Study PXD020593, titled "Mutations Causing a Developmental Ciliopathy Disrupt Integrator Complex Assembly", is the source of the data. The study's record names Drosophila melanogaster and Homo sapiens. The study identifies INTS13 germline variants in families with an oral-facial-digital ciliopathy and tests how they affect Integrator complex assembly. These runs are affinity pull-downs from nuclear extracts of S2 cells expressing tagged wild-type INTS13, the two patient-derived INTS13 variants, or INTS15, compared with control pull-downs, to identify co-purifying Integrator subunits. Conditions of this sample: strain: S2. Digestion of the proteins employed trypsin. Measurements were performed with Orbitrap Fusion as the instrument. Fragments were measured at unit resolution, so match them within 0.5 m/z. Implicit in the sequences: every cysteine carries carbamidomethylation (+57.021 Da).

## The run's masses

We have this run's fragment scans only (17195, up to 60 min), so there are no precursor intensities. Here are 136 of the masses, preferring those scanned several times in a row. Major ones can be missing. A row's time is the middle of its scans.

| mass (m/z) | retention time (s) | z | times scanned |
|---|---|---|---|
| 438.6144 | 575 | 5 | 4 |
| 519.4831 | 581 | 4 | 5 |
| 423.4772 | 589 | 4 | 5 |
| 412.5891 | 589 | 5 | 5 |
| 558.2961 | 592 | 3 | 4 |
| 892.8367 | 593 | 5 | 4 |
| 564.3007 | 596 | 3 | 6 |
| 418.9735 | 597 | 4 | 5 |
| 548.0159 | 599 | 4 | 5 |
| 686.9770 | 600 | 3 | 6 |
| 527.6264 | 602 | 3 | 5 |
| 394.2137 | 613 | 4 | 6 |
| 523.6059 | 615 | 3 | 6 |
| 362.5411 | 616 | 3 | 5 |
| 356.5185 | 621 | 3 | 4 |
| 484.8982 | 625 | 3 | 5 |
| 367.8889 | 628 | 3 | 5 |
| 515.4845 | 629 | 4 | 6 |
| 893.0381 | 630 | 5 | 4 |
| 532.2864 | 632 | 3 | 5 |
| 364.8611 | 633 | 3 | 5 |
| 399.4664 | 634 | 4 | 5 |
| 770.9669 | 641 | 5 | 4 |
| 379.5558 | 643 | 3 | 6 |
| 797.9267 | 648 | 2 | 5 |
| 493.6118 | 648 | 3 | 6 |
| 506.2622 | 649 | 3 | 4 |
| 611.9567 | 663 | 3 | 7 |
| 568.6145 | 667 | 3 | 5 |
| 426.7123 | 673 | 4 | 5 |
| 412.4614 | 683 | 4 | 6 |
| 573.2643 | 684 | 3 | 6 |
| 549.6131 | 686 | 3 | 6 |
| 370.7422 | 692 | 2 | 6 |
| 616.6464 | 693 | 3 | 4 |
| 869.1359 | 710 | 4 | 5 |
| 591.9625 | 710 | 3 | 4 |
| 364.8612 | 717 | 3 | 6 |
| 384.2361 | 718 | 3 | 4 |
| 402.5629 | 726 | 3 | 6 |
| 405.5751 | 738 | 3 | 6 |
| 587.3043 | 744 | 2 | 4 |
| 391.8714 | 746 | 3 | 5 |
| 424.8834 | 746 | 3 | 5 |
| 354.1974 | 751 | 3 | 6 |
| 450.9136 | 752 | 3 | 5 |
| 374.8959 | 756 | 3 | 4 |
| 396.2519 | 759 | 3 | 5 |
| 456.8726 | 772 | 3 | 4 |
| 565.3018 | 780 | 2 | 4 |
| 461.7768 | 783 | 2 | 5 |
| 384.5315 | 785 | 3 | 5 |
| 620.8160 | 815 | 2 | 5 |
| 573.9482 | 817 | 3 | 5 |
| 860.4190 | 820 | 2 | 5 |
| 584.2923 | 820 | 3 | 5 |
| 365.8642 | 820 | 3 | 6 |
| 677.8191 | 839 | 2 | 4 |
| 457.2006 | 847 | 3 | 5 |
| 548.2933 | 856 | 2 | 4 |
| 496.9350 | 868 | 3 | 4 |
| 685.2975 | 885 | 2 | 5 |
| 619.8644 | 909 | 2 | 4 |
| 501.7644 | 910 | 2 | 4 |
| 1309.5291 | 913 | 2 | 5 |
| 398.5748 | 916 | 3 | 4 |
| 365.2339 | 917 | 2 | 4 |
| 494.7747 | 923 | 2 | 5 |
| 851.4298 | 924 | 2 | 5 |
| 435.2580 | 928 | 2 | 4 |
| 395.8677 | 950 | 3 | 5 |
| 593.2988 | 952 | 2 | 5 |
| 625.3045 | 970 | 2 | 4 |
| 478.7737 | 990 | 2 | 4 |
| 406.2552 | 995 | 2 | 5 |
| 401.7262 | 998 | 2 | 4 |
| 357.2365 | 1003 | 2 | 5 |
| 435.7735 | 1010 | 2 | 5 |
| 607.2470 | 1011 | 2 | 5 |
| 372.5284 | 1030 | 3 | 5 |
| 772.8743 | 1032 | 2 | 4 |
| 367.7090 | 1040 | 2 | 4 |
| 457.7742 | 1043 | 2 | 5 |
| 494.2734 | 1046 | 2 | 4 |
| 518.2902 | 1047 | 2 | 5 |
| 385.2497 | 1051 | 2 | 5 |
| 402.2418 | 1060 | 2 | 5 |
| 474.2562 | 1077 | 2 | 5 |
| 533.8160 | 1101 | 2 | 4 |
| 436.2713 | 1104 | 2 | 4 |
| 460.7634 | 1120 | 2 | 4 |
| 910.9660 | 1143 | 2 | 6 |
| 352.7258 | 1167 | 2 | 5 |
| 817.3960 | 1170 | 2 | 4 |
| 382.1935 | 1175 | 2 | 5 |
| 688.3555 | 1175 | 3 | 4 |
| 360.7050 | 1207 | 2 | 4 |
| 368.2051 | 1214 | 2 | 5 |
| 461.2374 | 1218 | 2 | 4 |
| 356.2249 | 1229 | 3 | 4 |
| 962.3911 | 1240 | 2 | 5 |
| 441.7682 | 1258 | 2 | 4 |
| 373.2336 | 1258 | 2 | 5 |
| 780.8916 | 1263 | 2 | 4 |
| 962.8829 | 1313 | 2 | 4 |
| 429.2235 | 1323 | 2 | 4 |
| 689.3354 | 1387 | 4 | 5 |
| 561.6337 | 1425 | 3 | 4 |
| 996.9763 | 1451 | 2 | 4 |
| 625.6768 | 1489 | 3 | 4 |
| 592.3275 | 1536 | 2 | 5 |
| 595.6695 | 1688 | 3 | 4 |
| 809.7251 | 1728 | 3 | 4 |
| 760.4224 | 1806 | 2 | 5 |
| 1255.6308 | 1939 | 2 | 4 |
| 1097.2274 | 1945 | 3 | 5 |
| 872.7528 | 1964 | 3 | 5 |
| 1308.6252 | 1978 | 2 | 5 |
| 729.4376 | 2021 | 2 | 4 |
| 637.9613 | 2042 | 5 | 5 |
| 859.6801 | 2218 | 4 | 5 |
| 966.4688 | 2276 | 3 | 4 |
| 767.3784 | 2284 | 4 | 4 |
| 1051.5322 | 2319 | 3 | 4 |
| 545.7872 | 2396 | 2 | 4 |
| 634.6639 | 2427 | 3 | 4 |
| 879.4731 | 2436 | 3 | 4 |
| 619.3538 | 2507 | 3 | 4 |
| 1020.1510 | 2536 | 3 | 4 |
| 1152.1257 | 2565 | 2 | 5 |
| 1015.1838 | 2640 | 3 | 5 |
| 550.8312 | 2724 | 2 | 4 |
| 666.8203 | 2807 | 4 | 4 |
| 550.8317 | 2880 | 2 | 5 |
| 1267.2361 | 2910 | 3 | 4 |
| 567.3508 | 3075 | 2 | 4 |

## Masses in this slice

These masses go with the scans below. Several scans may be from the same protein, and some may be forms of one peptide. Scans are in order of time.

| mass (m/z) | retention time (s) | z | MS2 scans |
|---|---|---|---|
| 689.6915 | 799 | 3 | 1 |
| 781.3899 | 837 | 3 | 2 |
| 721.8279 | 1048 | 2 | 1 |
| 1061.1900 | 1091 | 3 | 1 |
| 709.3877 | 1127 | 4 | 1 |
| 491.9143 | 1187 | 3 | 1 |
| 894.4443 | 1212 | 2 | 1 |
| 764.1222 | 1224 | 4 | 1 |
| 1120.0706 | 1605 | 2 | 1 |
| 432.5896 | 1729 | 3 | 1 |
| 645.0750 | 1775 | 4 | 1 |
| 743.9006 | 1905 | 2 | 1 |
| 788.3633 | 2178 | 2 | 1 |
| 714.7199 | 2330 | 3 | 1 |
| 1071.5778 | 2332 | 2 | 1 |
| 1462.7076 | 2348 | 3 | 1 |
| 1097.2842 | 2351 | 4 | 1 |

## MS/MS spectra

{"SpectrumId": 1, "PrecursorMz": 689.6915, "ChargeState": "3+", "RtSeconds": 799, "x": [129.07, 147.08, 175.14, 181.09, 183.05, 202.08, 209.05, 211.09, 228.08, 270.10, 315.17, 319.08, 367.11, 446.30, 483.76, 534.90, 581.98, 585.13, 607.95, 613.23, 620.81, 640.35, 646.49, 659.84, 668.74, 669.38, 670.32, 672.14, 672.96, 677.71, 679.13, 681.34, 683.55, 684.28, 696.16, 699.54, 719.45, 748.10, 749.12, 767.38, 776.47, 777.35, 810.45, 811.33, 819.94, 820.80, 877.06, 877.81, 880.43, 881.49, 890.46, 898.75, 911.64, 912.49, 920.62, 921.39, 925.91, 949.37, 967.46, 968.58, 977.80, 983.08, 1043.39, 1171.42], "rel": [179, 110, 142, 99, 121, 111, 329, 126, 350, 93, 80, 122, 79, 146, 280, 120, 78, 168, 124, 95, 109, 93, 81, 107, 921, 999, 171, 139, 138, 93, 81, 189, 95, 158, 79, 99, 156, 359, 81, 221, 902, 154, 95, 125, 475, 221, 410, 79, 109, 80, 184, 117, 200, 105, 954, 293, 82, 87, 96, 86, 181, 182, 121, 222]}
Peak identities:
y1: 175.14
b2-NH3: 211.09
b2: 228.08
b3: 315.17
y9++: 483.76
y11++ or y18+++: 585.13
b7-NH3: 613.23
y12++: 620.81
y13++: 668.74
b15++: 672.14
y14++: 719.45
y15++: 748.10
y16++: 776.47
b9-H2O: 810.45
y17++: 819.94
y18++: 877.06
b19++: 898.75
y19++: 920.62
y20++: 977.80
Sequences that fit: {"LNSNSGGTPATTPGSVTPRPR": "99%"}
Source protein: CLIP-associating protein (chb, Q9NBD7)

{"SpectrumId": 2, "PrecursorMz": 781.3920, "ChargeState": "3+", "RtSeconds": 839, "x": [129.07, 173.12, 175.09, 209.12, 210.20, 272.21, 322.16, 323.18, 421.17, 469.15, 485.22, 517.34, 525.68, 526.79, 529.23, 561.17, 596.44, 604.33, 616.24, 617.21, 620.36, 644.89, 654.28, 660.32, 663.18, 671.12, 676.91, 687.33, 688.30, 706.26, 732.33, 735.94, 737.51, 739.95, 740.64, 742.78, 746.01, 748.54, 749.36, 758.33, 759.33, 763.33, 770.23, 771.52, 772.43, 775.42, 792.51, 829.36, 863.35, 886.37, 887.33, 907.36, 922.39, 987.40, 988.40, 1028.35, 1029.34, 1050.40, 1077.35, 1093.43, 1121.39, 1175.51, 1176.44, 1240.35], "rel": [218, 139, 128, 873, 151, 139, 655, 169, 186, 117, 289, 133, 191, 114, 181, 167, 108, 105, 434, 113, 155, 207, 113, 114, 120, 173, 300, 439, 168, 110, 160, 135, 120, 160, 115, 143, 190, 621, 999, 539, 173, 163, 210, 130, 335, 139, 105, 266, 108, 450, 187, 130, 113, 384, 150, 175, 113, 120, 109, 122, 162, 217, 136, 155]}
Peak identities:
y1: 175.09
b2-NH3: 209.12
y2: 272.21
b3-NH3: 322.16
b10++: 525.68
y5: 529.23
b11++: 561.17
y6: 616.24
y6 isotope: 617.21
y7: 687.33
y7 isotope: 688.30
b15-H2O++: 748.54
y8: 758.33
y8 isotope: 759.33
precursor-H2O+++: 775.42
y9: 829.36
y10: 886.37
y10 isotope: 887.33
b19++: 907.36
b9: 922.39
y11: 987.40
y11 isotope: 988.40
b11: 1121.39
Sequences that fit: {"KPLGPNNSNQASM[Oxidation]TGAAASGSLPR": "99%"}
Source protein: CLIP-associating protein (chb, Q9NBD7)

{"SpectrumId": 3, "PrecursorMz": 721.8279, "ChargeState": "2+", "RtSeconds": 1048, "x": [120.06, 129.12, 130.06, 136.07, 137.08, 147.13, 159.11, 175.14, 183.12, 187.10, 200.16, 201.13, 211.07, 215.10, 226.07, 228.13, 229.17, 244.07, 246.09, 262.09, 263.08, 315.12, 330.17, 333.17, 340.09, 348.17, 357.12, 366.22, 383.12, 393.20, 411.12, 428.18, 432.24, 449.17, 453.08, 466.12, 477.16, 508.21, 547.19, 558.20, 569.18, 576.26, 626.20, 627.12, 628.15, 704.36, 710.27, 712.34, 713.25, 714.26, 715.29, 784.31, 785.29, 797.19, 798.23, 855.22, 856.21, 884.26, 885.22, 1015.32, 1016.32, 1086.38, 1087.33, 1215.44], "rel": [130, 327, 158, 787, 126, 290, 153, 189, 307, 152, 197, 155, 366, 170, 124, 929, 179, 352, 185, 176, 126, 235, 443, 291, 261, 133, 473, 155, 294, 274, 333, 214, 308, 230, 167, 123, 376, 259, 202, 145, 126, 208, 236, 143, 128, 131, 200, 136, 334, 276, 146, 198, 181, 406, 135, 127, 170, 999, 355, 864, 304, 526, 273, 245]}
Peak identities:
y1-H2O: 129.12
immonium Y: 136.07
y1: 147.13
a2: 200.16
b2-NH3: 211.07
b2: 228.13
y2-H2O: 244.07
y2: 262.09
y3-H2O: 315.12
y3: 333.17
b3-NH3: 340.09
b3: 357.12
b4-NH3: 411.12
b4: 428.18
y4: 432.24
y9++: 508.21
y5: 547.19
y6: 710.27
precursor-H2O++: 713.25
y7: 797.19
y7 isotope: 798.23
y8: 884.26
y8 isotope: 885.22
y9: 1015.32
y9 isotope: 1016.32
y10: 1086.38
y10 isotope: 1087.33
y11: 1215.44
Sequences that fit: {"LNEAMSSYDVADK": "99%"}
Source protein: Ctr9, isoform A (Ctr9, Q7K0X3)

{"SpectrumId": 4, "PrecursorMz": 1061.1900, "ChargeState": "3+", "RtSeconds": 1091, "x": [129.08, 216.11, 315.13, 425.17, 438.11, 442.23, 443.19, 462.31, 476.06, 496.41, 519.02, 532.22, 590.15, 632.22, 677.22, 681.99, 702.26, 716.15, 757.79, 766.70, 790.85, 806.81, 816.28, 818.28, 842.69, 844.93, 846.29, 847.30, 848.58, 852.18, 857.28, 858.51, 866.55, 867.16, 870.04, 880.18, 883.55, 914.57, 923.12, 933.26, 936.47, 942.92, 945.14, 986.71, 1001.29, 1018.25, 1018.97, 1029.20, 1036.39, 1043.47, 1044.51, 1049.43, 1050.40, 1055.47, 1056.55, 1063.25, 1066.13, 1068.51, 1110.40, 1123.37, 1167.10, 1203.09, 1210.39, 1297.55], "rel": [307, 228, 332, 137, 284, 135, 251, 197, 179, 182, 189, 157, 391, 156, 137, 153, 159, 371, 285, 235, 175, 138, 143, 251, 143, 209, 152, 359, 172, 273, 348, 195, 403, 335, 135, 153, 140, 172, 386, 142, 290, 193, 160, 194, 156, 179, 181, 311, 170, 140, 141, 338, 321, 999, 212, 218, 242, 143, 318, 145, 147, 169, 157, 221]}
Peak identities:
y1-H2O: 129.08
b2: 216.11
b4-H2O or b8++: 425.17
b4: 443.19
y4: 476.06
b5: 590.15
y5: 632.22
b6: 677.22
b13++: 716.15
b14++: 766.70
b15-H2O++: 806.81
b15++: 816.28
y7: 818.28
b16-H2O++: 857.28
b16++: 866.55
b17++: 923.12
b9: 936.47
y16++: 945.14
b19++: 1036.39
precursor-H2O+++: 1055.47
y18++: 1066.13
y9: 1110.40
y19++: 1123.37
y20++: 1167.10
Sequences that fit: {"KSQVFSTASDNQHTVTIQVYEGERPMTK": "99%"}
Source protein: Endoplasmic reticulum chaperone BiP (Hsc70-3, P29844)

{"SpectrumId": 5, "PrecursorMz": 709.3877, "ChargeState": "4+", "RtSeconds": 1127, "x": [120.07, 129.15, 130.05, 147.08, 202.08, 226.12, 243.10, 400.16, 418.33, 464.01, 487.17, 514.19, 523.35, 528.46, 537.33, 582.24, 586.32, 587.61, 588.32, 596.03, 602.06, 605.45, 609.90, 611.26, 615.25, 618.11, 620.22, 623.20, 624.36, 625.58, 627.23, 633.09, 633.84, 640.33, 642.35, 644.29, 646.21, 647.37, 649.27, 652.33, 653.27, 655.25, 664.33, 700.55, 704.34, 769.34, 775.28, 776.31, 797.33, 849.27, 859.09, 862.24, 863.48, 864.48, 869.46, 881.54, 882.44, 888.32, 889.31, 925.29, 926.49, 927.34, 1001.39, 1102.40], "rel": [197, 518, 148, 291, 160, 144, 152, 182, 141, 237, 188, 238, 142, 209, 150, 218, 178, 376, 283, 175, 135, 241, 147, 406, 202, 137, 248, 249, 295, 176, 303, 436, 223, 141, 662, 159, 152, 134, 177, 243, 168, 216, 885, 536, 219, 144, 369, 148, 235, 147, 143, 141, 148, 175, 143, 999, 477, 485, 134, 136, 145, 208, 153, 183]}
Peak identities:
y1-H2O: 129.15
y1: 147.08
b2: 202.08
b4: 400.16
b5 or b10++: 537.33
y16+++: 588.32
y6: 700.55
y14++: 769.34
y7: 797.33
y16++: 881.54
Sequences that fit: {"NSTPHHANITPQSSNPLLKPQQLLAK": "90%"}
Source protein: Grip71 (Grip71, Q9VJ57)

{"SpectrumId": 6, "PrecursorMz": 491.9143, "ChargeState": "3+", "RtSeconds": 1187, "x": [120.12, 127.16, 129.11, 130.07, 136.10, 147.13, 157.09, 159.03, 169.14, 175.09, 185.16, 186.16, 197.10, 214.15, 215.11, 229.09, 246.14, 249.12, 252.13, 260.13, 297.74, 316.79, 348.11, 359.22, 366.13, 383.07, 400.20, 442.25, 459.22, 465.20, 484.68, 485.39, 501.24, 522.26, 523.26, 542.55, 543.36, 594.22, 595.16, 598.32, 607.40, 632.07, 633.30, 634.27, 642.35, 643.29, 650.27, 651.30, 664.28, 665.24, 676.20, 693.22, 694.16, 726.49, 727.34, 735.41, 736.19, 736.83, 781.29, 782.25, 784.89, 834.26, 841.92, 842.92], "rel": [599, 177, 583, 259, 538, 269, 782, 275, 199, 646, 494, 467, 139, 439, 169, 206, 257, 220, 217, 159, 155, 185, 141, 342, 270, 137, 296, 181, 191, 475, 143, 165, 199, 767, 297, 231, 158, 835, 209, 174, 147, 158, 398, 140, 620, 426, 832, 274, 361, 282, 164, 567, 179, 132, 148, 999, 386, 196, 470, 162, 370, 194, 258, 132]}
Peak identities:
immonium Y: 136.10
y1-H2O: 157.09
y1: 175.09
y2-NH3: 229.09
y2: 246.14
b2: 252.13
b5++: 297.74
b3-H2O: 348.11
y3: 359.22
b3: 366.13
b4: 465.20
y4: 522.26
y4 isotope: 523.26
b5: 594.22
b5 isotope: 595.16
y5: 650.27
y5 isotope: 651.30
b6: 693.22
b6 isotope: 694.16
y6: 781.29
y6 isotope: 782.25
Sequences that fit: {"HNNVEVMQYLAR": "99%"}
Source protein: Ctr9, isoform A (Ctr9, Q7K0X3)

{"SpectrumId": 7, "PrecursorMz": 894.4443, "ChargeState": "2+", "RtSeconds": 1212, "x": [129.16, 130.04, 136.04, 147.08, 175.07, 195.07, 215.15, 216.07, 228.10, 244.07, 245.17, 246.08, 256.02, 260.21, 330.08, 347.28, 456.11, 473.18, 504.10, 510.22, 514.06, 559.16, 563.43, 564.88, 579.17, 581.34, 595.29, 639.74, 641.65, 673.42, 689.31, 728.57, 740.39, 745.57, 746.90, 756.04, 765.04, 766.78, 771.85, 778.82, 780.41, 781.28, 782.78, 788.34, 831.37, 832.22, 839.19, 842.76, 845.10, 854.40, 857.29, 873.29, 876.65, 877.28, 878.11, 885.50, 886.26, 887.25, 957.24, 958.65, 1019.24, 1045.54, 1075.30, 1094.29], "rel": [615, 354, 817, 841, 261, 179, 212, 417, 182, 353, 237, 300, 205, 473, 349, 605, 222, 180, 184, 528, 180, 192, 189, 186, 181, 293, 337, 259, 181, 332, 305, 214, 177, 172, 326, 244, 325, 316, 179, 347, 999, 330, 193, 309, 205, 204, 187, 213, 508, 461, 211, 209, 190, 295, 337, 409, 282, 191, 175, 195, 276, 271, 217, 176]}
Peak identities:
y1-H2O: 129.16
immonium Y: 136.04
y1: 147.08
y2: 260.21
y3: 347.28
y4: 510.22
y5: 581.34
b13++: 765.04
y13++: 780.41
y7: 831.37
y14++: 845.10
precursor-H2O++: 885.50
Sequences that fit: {"VESRNELESYAYSLK": "99%"}
Source protein: Endoplasmic reticulum chaperone BiP (Hsc70-3, P29844)

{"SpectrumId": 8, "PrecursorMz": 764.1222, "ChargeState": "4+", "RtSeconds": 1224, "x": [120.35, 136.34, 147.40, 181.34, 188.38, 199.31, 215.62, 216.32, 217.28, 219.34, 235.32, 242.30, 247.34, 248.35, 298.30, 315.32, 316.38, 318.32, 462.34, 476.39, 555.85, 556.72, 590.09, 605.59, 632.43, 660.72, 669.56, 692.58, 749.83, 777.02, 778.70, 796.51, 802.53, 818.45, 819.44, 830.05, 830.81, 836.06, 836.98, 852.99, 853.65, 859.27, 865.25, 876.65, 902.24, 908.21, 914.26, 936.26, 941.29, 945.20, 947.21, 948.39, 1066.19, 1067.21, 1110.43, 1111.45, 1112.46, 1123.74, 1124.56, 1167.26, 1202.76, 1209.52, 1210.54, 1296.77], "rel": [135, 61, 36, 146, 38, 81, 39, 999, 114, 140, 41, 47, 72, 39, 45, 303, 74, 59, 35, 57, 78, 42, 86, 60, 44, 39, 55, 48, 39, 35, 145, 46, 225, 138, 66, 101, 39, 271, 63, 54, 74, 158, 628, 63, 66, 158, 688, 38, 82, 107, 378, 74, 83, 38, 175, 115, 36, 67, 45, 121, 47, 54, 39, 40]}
Compared with scan 4, the neutral mass is about 128.09 Da lighter. Recurring here: that scan's y4, y7, y9, y16++, y18++, y19++ and y20++. Shifted by that mass, divided by the ion's charge: that scan's b4 to 315.32 (b3 here), b5 to 462.34 (b4 here), b16++ to 802.53 (b15++ here), b17++ to 859.27 (b16++ here).
Peak identities:
immonium F: 120.35
b2: 216.32
b3: 315.32
b4: 462.34
y4: 476.39
y9++: 555.85
y11++: 669.56
y20+++: 778.70
b15++: 802.53
y7: 818.45
y7 isotope: 819.44
y22+++: 836.06
b16++: 859.27
y15++: 876.65
b17-H2O++ or y24+++: 914.26
y16++: 945.20
y25+++ or y8: 947.21
y18++: 1066.19
y9: 1110.43
y9 isotope: 1111.45
y19++: 1123.74
y20++: 1167.26
y10: 1209.52
y10 isotope: 1210.54
y23++: 1296.77
Sequences that fit: {"SQVFSTASDNQHTVTIQVYEGERPMTK": "99%"}
Source protein: Endoplasmic reticulum chaperone BiP (Hsc70-3, P29844)

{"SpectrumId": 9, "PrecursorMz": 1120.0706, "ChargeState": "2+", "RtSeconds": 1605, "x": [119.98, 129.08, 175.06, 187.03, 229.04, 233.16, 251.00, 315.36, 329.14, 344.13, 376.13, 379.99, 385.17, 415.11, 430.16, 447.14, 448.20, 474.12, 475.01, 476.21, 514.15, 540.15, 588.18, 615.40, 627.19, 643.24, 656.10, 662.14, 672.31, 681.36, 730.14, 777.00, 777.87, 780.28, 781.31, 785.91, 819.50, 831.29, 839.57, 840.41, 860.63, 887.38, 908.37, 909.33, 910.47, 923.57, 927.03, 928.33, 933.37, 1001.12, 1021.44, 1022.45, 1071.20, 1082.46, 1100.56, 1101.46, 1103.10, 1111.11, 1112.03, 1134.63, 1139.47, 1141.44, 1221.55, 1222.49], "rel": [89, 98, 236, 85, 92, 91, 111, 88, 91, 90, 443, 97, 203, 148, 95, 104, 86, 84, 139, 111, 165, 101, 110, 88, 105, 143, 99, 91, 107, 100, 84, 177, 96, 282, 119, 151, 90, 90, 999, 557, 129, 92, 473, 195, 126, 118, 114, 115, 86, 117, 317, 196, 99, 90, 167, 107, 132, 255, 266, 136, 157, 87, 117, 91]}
Peak identities:
immonium F: 119.98
y1: 175.06
a2: 233.16
b3: 376.13
y3: 385.17
a4: 447.14
y4: 514.15
y5: 643.24
b6-H2O: 672.31
y6: 780.28
y6 isotope: 781.31
y8: 908.37
y8 isotope: 909.33
y9: 1021.44
y9 isotope: 1022.45
precursor-H2O++: 1111.11
y10: 1134.63
y11: 1221.55
y11 isotope: 1222.49
Sequences that fit: {"LFDVNTQAESIIGAHEEPIR": "99%"}
Source protein: a variant or close relative of Mitotic checkpoint protein BUB3 (Bub3, Q9XYF7)

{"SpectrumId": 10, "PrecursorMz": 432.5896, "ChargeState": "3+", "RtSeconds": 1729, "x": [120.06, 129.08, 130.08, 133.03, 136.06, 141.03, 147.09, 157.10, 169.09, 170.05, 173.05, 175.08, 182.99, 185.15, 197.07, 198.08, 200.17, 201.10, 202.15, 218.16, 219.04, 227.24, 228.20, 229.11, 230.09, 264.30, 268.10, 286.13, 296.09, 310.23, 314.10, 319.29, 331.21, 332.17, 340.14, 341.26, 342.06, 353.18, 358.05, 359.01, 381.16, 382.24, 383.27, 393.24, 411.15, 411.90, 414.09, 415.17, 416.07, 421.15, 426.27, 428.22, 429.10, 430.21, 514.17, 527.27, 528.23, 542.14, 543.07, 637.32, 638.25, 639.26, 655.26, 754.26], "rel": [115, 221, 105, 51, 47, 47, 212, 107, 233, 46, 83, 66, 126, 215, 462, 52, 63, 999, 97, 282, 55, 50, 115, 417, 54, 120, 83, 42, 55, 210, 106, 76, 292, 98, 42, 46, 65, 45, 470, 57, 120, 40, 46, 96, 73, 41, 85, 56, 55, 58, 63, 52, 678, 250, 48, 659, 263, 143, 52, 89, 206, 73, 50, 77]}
Peak identities:
y1-H2O: 129.08
y1: 147.09
a2: 201.10
y2: 218.16
b2: 229.11
y5++: 264.30
y3-NH3: 314.10
y3: 331.21
b3-H2O: 340.14
b3: 358.05
b3 isotope: 359.01
b4-H2O: 411.15
b4: 429.10
y5: 527.27
y5 isotope: 528.23
b5: 542.14
b5 isotope: 543.07
y6: 655.26
y7: 754.26
Sequences that fit: {"DLEAIVQPVIAK": "99%"}
Source protein: Endoplasmic reticulum chaperone BiP (Hsc70-3, P29844)

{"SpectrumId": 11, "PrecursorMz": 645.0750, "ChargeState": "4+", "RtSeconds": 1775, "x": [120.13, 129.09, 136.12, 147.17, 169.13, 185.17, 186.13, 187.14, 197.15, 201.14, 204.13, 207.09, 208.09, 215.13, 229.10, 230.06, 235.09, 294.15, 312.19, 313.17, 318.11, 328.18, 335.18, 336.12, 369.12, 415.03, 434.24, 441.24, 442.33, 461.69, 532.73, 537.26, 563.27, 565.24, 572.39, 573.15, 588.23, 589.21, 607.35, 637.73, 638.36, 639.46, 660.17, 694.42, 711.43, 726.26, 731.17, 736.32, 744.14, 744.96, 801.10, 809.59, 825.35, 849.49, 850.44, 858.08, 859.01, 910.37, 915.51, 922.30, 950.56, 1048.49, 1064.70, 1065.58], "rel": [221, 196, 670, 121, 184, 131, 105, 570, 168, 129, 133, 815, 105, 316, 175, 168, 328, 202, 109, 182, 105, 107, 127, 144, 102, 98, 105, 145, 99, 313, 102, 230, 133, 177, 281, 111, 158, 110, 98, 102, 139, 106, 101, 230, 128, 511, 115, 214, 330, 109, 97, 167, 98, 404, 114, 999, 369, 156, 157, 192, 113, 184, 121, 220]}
Peak identities:
immonium F: 120.13
y1-H2O: 129.09
immonium Y: 136.12
y1: 147.17
a2: 207.09
b2: 235.09
y2: 294.15
b3-H2O: 318.11
b3: 336.12
y3: 441.24
y4: 588.23
y11++: 694.42
y12++: 744.14
y13++: 809.59
y14++: 858.08
y7: 910.37
y16++: 950.56
Sequences that fit: {"AYTIDNANPMVLNHLANHFFFK": "99%"}
Source protein: Ctr9, isoform A (Ctr9, Q7K0X3)

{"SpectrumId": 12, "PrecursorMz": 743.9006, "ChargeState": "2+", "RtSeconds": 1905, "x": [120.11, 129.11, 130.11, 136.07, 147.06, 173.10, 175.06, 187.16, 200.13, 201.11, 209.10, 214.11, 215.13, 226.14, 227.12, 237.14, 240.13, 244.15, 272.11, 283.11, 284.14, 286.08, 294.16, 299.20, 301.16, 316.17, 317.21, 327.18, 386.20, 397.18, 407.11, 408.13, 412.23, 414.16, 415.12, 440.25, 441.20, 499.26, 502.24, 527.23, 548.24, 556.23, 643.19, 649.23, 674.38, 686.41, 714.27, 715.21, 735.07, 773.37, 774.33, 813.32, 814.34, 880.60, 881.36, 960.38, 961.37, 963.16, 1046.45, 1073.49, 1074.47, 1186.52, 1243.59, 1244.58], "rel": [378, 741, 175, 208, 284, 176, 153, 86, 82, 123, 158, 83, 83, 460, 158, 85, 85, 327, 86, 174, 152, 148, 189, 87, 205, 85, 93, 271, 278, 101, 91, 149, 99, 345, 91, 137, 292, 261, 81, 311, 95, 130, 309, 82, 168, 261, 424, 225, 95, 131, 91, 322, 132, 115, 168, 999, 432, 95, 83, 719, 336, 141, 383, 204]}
Peak identities:
immonium F: 120.11
y1-H2O: 129.11
y1: 147.06
b2-H2O: 226.14
b2: 244.15
b3-H2O: 283.11
y2: 294.16
b3: 301.16
a4: 386.20
b4-NH3: 397.18
y7++: 407.11
b4: 414.16
b4 isotope: 415.12
y3: 441.20
a5: 499.26
b5: 527.23
y4: 556.23
y5: 643.19
b6: 674.38
y12++: 686.41
y6: 714.27
y6 isotope: 715.21
precursor-H2O++: 735.07
b7: 773.37
y7: 813.32
y7 isotope: 814.34
y8: 960.38
y8 isotope: 961.37
b10: 1046.45
y9: 1073.49
y9 isotope: 1074.47
y10: 1186.52
y11: 1243.59
y11 isotope: 1244.58
Sequences that fit: {"DKGLIFVASDFFK": "99%"}
Source protein: Ctr9, isoform A (Ctr9, Q7K0X3)

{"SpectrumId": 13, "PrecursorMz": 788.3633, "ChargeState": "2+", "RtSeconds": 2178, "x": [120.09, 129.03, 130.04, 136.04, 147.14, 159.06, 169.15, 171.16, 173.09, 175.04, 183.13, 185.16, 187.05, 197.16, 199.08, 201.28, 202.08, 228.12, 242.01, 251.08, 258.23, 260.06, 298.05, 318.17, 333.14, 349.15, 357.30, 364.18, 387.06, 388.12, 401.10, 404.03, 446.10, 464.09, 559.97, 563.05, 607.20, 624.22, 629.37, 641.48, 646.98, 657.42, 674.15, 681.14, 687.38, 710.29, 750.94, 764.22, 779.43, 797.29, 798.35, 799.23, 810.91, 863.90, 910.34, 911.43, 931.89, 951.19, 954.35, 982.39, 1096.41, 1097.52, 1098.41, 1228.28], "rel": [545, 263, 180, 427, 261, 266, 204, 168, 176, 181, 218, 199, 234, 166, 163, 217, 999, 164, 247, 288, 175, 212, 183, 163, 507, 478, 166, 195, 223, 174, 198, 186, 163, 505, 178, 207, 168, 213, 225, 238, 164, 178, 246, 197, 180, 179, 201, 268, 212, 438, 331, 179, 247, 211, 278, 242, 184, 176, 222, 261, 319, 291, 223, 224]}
Peak identities:
immonium F: 120.09
y1-H2O: 129.03
y1: 147.14
b2: 202.08
y3: 333.14
b3: 349.15
y4-H2O: 446.10
y4: 464.09
y5: 563.05
y6: 710.29
y7: 797.29
y8: 910.34
y10: 1096.41
Sequences that fit: {"SNFMDAISFVMGEK": "99%"}
Source protein: Structural maintenance of chromosomes protein (SMC1, Q9VCD8)

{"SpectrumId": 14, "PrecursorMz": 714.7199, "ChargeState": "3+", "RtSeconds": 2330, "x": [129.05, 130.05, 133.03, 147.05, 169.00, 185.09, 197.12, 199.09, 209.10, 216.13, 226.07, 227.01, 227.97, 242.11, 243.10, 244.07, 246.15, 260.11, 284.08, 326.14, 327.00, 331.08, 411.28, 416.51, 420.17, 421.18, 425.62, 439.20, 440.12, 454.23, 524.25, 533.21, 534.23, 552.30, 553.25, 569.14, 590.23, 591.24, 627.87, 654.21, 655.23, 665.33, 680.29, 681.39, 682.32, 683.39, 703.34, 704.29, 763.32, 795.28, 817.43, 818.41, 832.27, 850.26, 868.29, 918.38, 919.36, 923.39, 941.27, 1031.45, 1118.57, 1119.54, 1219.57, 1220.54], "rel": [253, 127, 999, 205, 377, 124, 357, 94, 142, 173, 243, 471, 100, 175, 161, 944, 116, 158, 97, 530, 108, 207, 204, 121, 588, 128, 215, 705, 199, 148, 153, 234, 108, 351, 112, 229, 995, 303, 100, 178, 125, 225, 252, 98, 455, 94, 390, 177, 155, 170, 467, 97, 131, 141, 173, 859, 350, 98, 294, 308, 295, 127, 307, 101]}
Peak identities:
y1-H2O: 129.05
y1: 147.05
b2-H2O: 226.07
b2-NH3: 227.01
y2-H2O: 242.11
b2: 244.07
y2: 260.11
y3: 420.17
y3 isotope: 421.18
y4: 533.21
y4 isotope: 534.23
b5: 569.14
y5: 590.23
y5 isotope: 591.24
y12-H2O++ or b6-NH3: 665.33
b6: 682.32
b6 isotope: 683.39
y6: 703.34
y6 isotope: 704.29
b7: 795.28
y7: 817.43
y7 isotope: 818.41
y8: 918.38
y8 isotope: 919.36
b8: 923.39
y9: 1031.45
y10: 1118.57
y10 isotope: 1119.54
y11: 1219.57
y11 isotope: 1220.54
Sequences that fit: {"DQPVELLQTSLTNLGICIK": "99%"}
Source protein: CLIP-associating protein (chb, Q9NBD7)

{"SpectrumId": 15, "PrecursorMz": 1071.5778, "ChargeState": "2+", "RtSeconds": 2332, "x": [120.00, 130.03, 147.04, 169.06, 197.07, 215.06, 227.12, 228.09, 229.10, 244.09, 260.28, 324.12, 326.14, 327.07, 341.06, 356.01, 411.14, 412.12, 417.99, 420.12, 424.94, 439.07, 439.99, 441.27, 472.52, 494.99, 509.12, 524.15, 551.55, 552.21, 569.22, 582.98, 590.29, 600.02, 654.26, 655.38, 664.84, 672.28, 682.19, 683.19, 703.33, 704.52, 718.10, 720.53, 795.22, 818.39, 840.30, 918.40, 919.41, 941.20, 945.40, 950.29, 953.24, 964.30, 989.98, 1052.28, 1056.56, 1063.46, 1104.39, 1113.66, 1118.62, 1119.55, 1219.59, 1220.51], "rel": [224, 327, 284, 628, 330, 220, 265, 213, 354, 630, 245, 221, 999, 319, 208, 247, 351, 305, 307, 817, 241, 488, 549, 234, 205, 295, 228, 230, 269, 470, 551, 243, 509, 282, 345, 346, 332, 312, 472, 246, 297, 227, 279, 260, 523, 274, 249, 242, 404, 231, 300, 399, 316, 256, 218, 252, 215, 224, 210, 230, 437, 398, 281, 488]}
Same neutral mass as scan 14, at another charge and at about the same time. Shared peaks include that scan's y1, y2, y3, y5, y6, y8, y10 and y11.
Peak identities:
y1: 147.04
b2-NH3: 227.12
b2: 244.09
y2: 260.28
b3-NH3: 324.12
b3: 341.06
y3: 420.12
b4: 439.99
b5-NH3: 552.21
b5: 569.22
y5: 590.29
b6: 682.19
b6 isotope: 683.19
y6: 703.33
b7: 795.22
y8: 918.40
y17++: 950.29
y10: 1118.62
y11: 1219.59
Sequences that fit: {"DQPVELLQTSLTNLGICIK": "99%"}
Source protein: CLIP-associating protein (chb, Q9NBD7)

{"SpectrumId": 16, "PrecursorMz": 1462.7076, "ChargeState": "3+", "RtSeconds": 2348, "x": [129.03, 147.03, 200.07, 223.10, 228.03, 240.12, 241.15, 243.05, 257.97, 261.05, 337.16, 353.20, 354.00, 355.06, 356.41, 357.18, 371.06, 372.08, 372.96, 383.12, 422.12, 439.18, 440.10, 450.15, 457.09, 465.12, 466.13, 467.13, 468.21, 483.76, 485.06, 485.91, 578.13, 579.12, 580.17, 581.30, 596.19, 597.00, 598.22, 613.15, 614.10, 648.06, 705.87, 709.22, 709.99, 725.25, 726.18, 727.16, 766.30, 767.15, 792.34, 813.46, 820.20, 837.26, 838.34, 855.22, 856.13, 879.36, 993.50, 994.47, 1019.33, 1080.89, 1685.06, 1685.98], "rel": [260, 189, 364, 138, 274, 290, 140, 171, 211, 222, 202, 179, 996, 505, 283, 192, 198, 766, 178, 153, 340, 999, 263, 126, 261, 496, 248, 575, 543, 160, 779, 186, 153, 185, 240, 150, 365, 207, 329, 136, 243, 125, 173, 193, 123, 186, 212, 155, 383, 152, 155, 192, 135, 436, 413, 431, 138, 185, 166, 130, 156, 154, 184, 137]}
Peak identities:
y1-H2O: 129.03
y1: 147.03
b2-H2O: 240.12
y2-H2O or b4++: 243.05
b2: 257.97
y2: 261.05
b3-H2O: 354.00
b3: 372.08
b3 isotope: 372.96
a4: 457.09
y4: 465.12
b4-H2O: 467.13
b4: 485.06
b4 isotope: 485.91
y5: 580.17
b5-H2O: 596.19
b5: 614.10
b6-NH3: 725.25
y6: 766.30
y6 isotope: 767.15
b7-H2O: 837.26
b7: 855.22
b7 isotope: 856.13
y7: 879.36
y8: 993.50
y8 isotope: 994.47
y31++: 1685.06
Sequences that fit: {"EQNIEQIYPVNALSFHNVYQTFATGGSDGIVNIWDGFNK": "90%"}
Source protein: Mitotic checkpoint protein BUB3 (Bub3, Q9XYF7)

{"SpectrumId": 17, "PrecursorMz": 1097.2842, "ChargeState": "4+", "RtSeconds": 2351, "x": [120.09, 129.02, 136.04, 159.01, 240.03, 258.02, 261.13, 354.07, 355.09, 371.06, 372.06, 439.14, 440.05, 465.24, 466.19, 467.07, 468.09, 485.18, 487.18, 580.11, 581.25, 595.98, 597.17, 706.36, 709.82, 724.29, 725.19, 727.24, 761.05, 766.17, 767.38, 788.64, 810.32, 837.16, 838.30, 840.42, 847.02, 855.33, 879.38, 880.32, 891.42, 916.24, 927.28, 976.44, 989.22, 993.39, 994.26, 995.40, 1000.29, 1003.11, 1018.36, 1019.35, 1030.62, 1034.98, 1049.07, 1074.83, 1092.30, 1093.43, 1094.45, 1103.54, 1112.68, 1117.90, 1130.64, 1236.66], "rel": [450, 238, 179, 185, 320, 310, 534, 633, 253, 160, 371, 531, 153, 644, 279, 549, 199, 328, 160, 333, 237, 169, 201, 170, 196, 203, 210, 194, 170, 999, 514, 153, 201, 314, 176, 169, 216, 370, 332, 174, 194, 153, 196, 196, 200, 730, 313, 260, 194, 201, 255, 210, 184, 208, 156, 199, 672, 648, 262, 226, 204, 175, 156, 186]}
The same neutral mass as scan 16, in a different charge state and at about the same time. Recurring here: that scan's b4, b7, y2, y4, y5, y6, y7 and y8.
Peak identities:
immonium F: 120.09
y1-H2O: 129.02
immonium Y: 136.04
immonium W: 159.01
b2-H2O: 240.03
b2: 258.02
y2: 261.13
b3-H2O: 354.07
b3: 372.06
y4: 465.24
y4 isotope: 466.19
b4: 485.18
y5: 580.11
b5-NH3: 597.17
b6-H2O: 724.29
b6-NH3: 725.19
y6: 766.17
y16++: 840.42
b7: 855.33
y7: 879.38
y7 isotope: 880.32
y8: 993.39
y8 isotope: 994.26
y19++ or b8-H2O: 1000.29
b8: 1018.36
b8 isotope: 1019.35
b18++: 1049.07
b19++: 1130.64
Sequences that fit: {"EQNIEQIYPVNALSFHNVYQTFATGGSDGIVNIWDGFNK": "90%"}
Source protein: Mitotic checkpoint protein BUB3 (Bub3, Q9XYF7)

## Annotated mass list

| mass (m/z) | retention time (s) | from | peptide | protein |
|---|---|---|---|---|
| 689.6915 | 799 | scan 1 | LNSNSGGTPATTPGSVTPRPR | chb |
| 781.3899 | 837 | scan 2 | KPLGPNNSNQASM[Oxidation]TGAAASGSLPR | chb |
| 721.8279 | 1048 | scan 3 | LNEAMSSYDVADK | Ctr9 |
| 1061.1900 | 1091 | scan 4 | KSQVFSTASDNQHTVTIQVYEGERPMTK | Hsc70-3 |
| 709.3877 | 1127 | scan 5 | NSTPHHANITPQSSNPLLKPQQLLAK | Grip71 |
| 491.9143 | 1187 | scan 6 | HNNVEVMQYLAR | Ctr9 |
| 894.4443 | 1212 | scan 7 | VESRNELESYAYSLK | Hsc70-3 |
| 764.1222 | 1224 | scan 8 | SQVFSTASDNQHTVTIQVYEGERPMTK | Hsc70-3 |
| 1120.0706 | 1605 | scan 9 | LFDVNTQAESIIGAHEEPIR | a variant or close relative of Bub3 |
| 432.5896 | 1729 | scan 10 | DLEAIVQPVIAK | Hsc70-3 |
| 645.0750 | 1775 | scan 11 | AYTIDNANPMVLNHLANHFFFK | Ctr9 |
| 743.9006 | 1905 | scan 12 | DKGLIFVASDFFK | Ctr9 |
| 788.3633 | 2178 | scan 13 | SNFMDAISFVMGEK | SMC1 |
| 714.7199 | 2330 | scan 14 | DQPVELLQTSLTNLGICIK | chb |
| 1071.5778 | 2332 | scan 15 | DQPVELLQTSLTNLGICIK | chb |
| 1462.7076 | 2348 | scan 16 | EQNIEQIYPVNALSFHNVYQTFATGGSDGIVNIWDGFNK | Bub3 |
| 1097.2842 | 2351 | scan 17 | EQNIEQIYPVNALSFHNVYQTFATGGSDGIVNIWDGFNK | Bub3 |

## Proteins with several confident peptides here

- Scans 1, 2, 14 and 15: 3 peptides of CLIP-associating protein (chb, Q9NBD7). These scans cover residues 606-629, 632-652 and 1263-1281 of its 1491 residues.
- Scans 3, 6, 11 and 12: 4 peptides of Ctr9, isoform A (Ctr9, Q7K0X3). These scans cover residues 261-282, 506-518, 543-555 and 714-725 of its 1150 residues.
- Scans 4, 7, 8 and 10: 4 peptides of Endoplasmic reticulum chaperone BiP (Hsc70-3, P29844). These scans cover residues 447-474, 559-573 and 622-633 of its 656 residues.
- Scans 9, 16 and 17: 2 peptides of Mitotic checkpoint protein BUB3 (Bub3, Q9XYF7) or of its close relatives.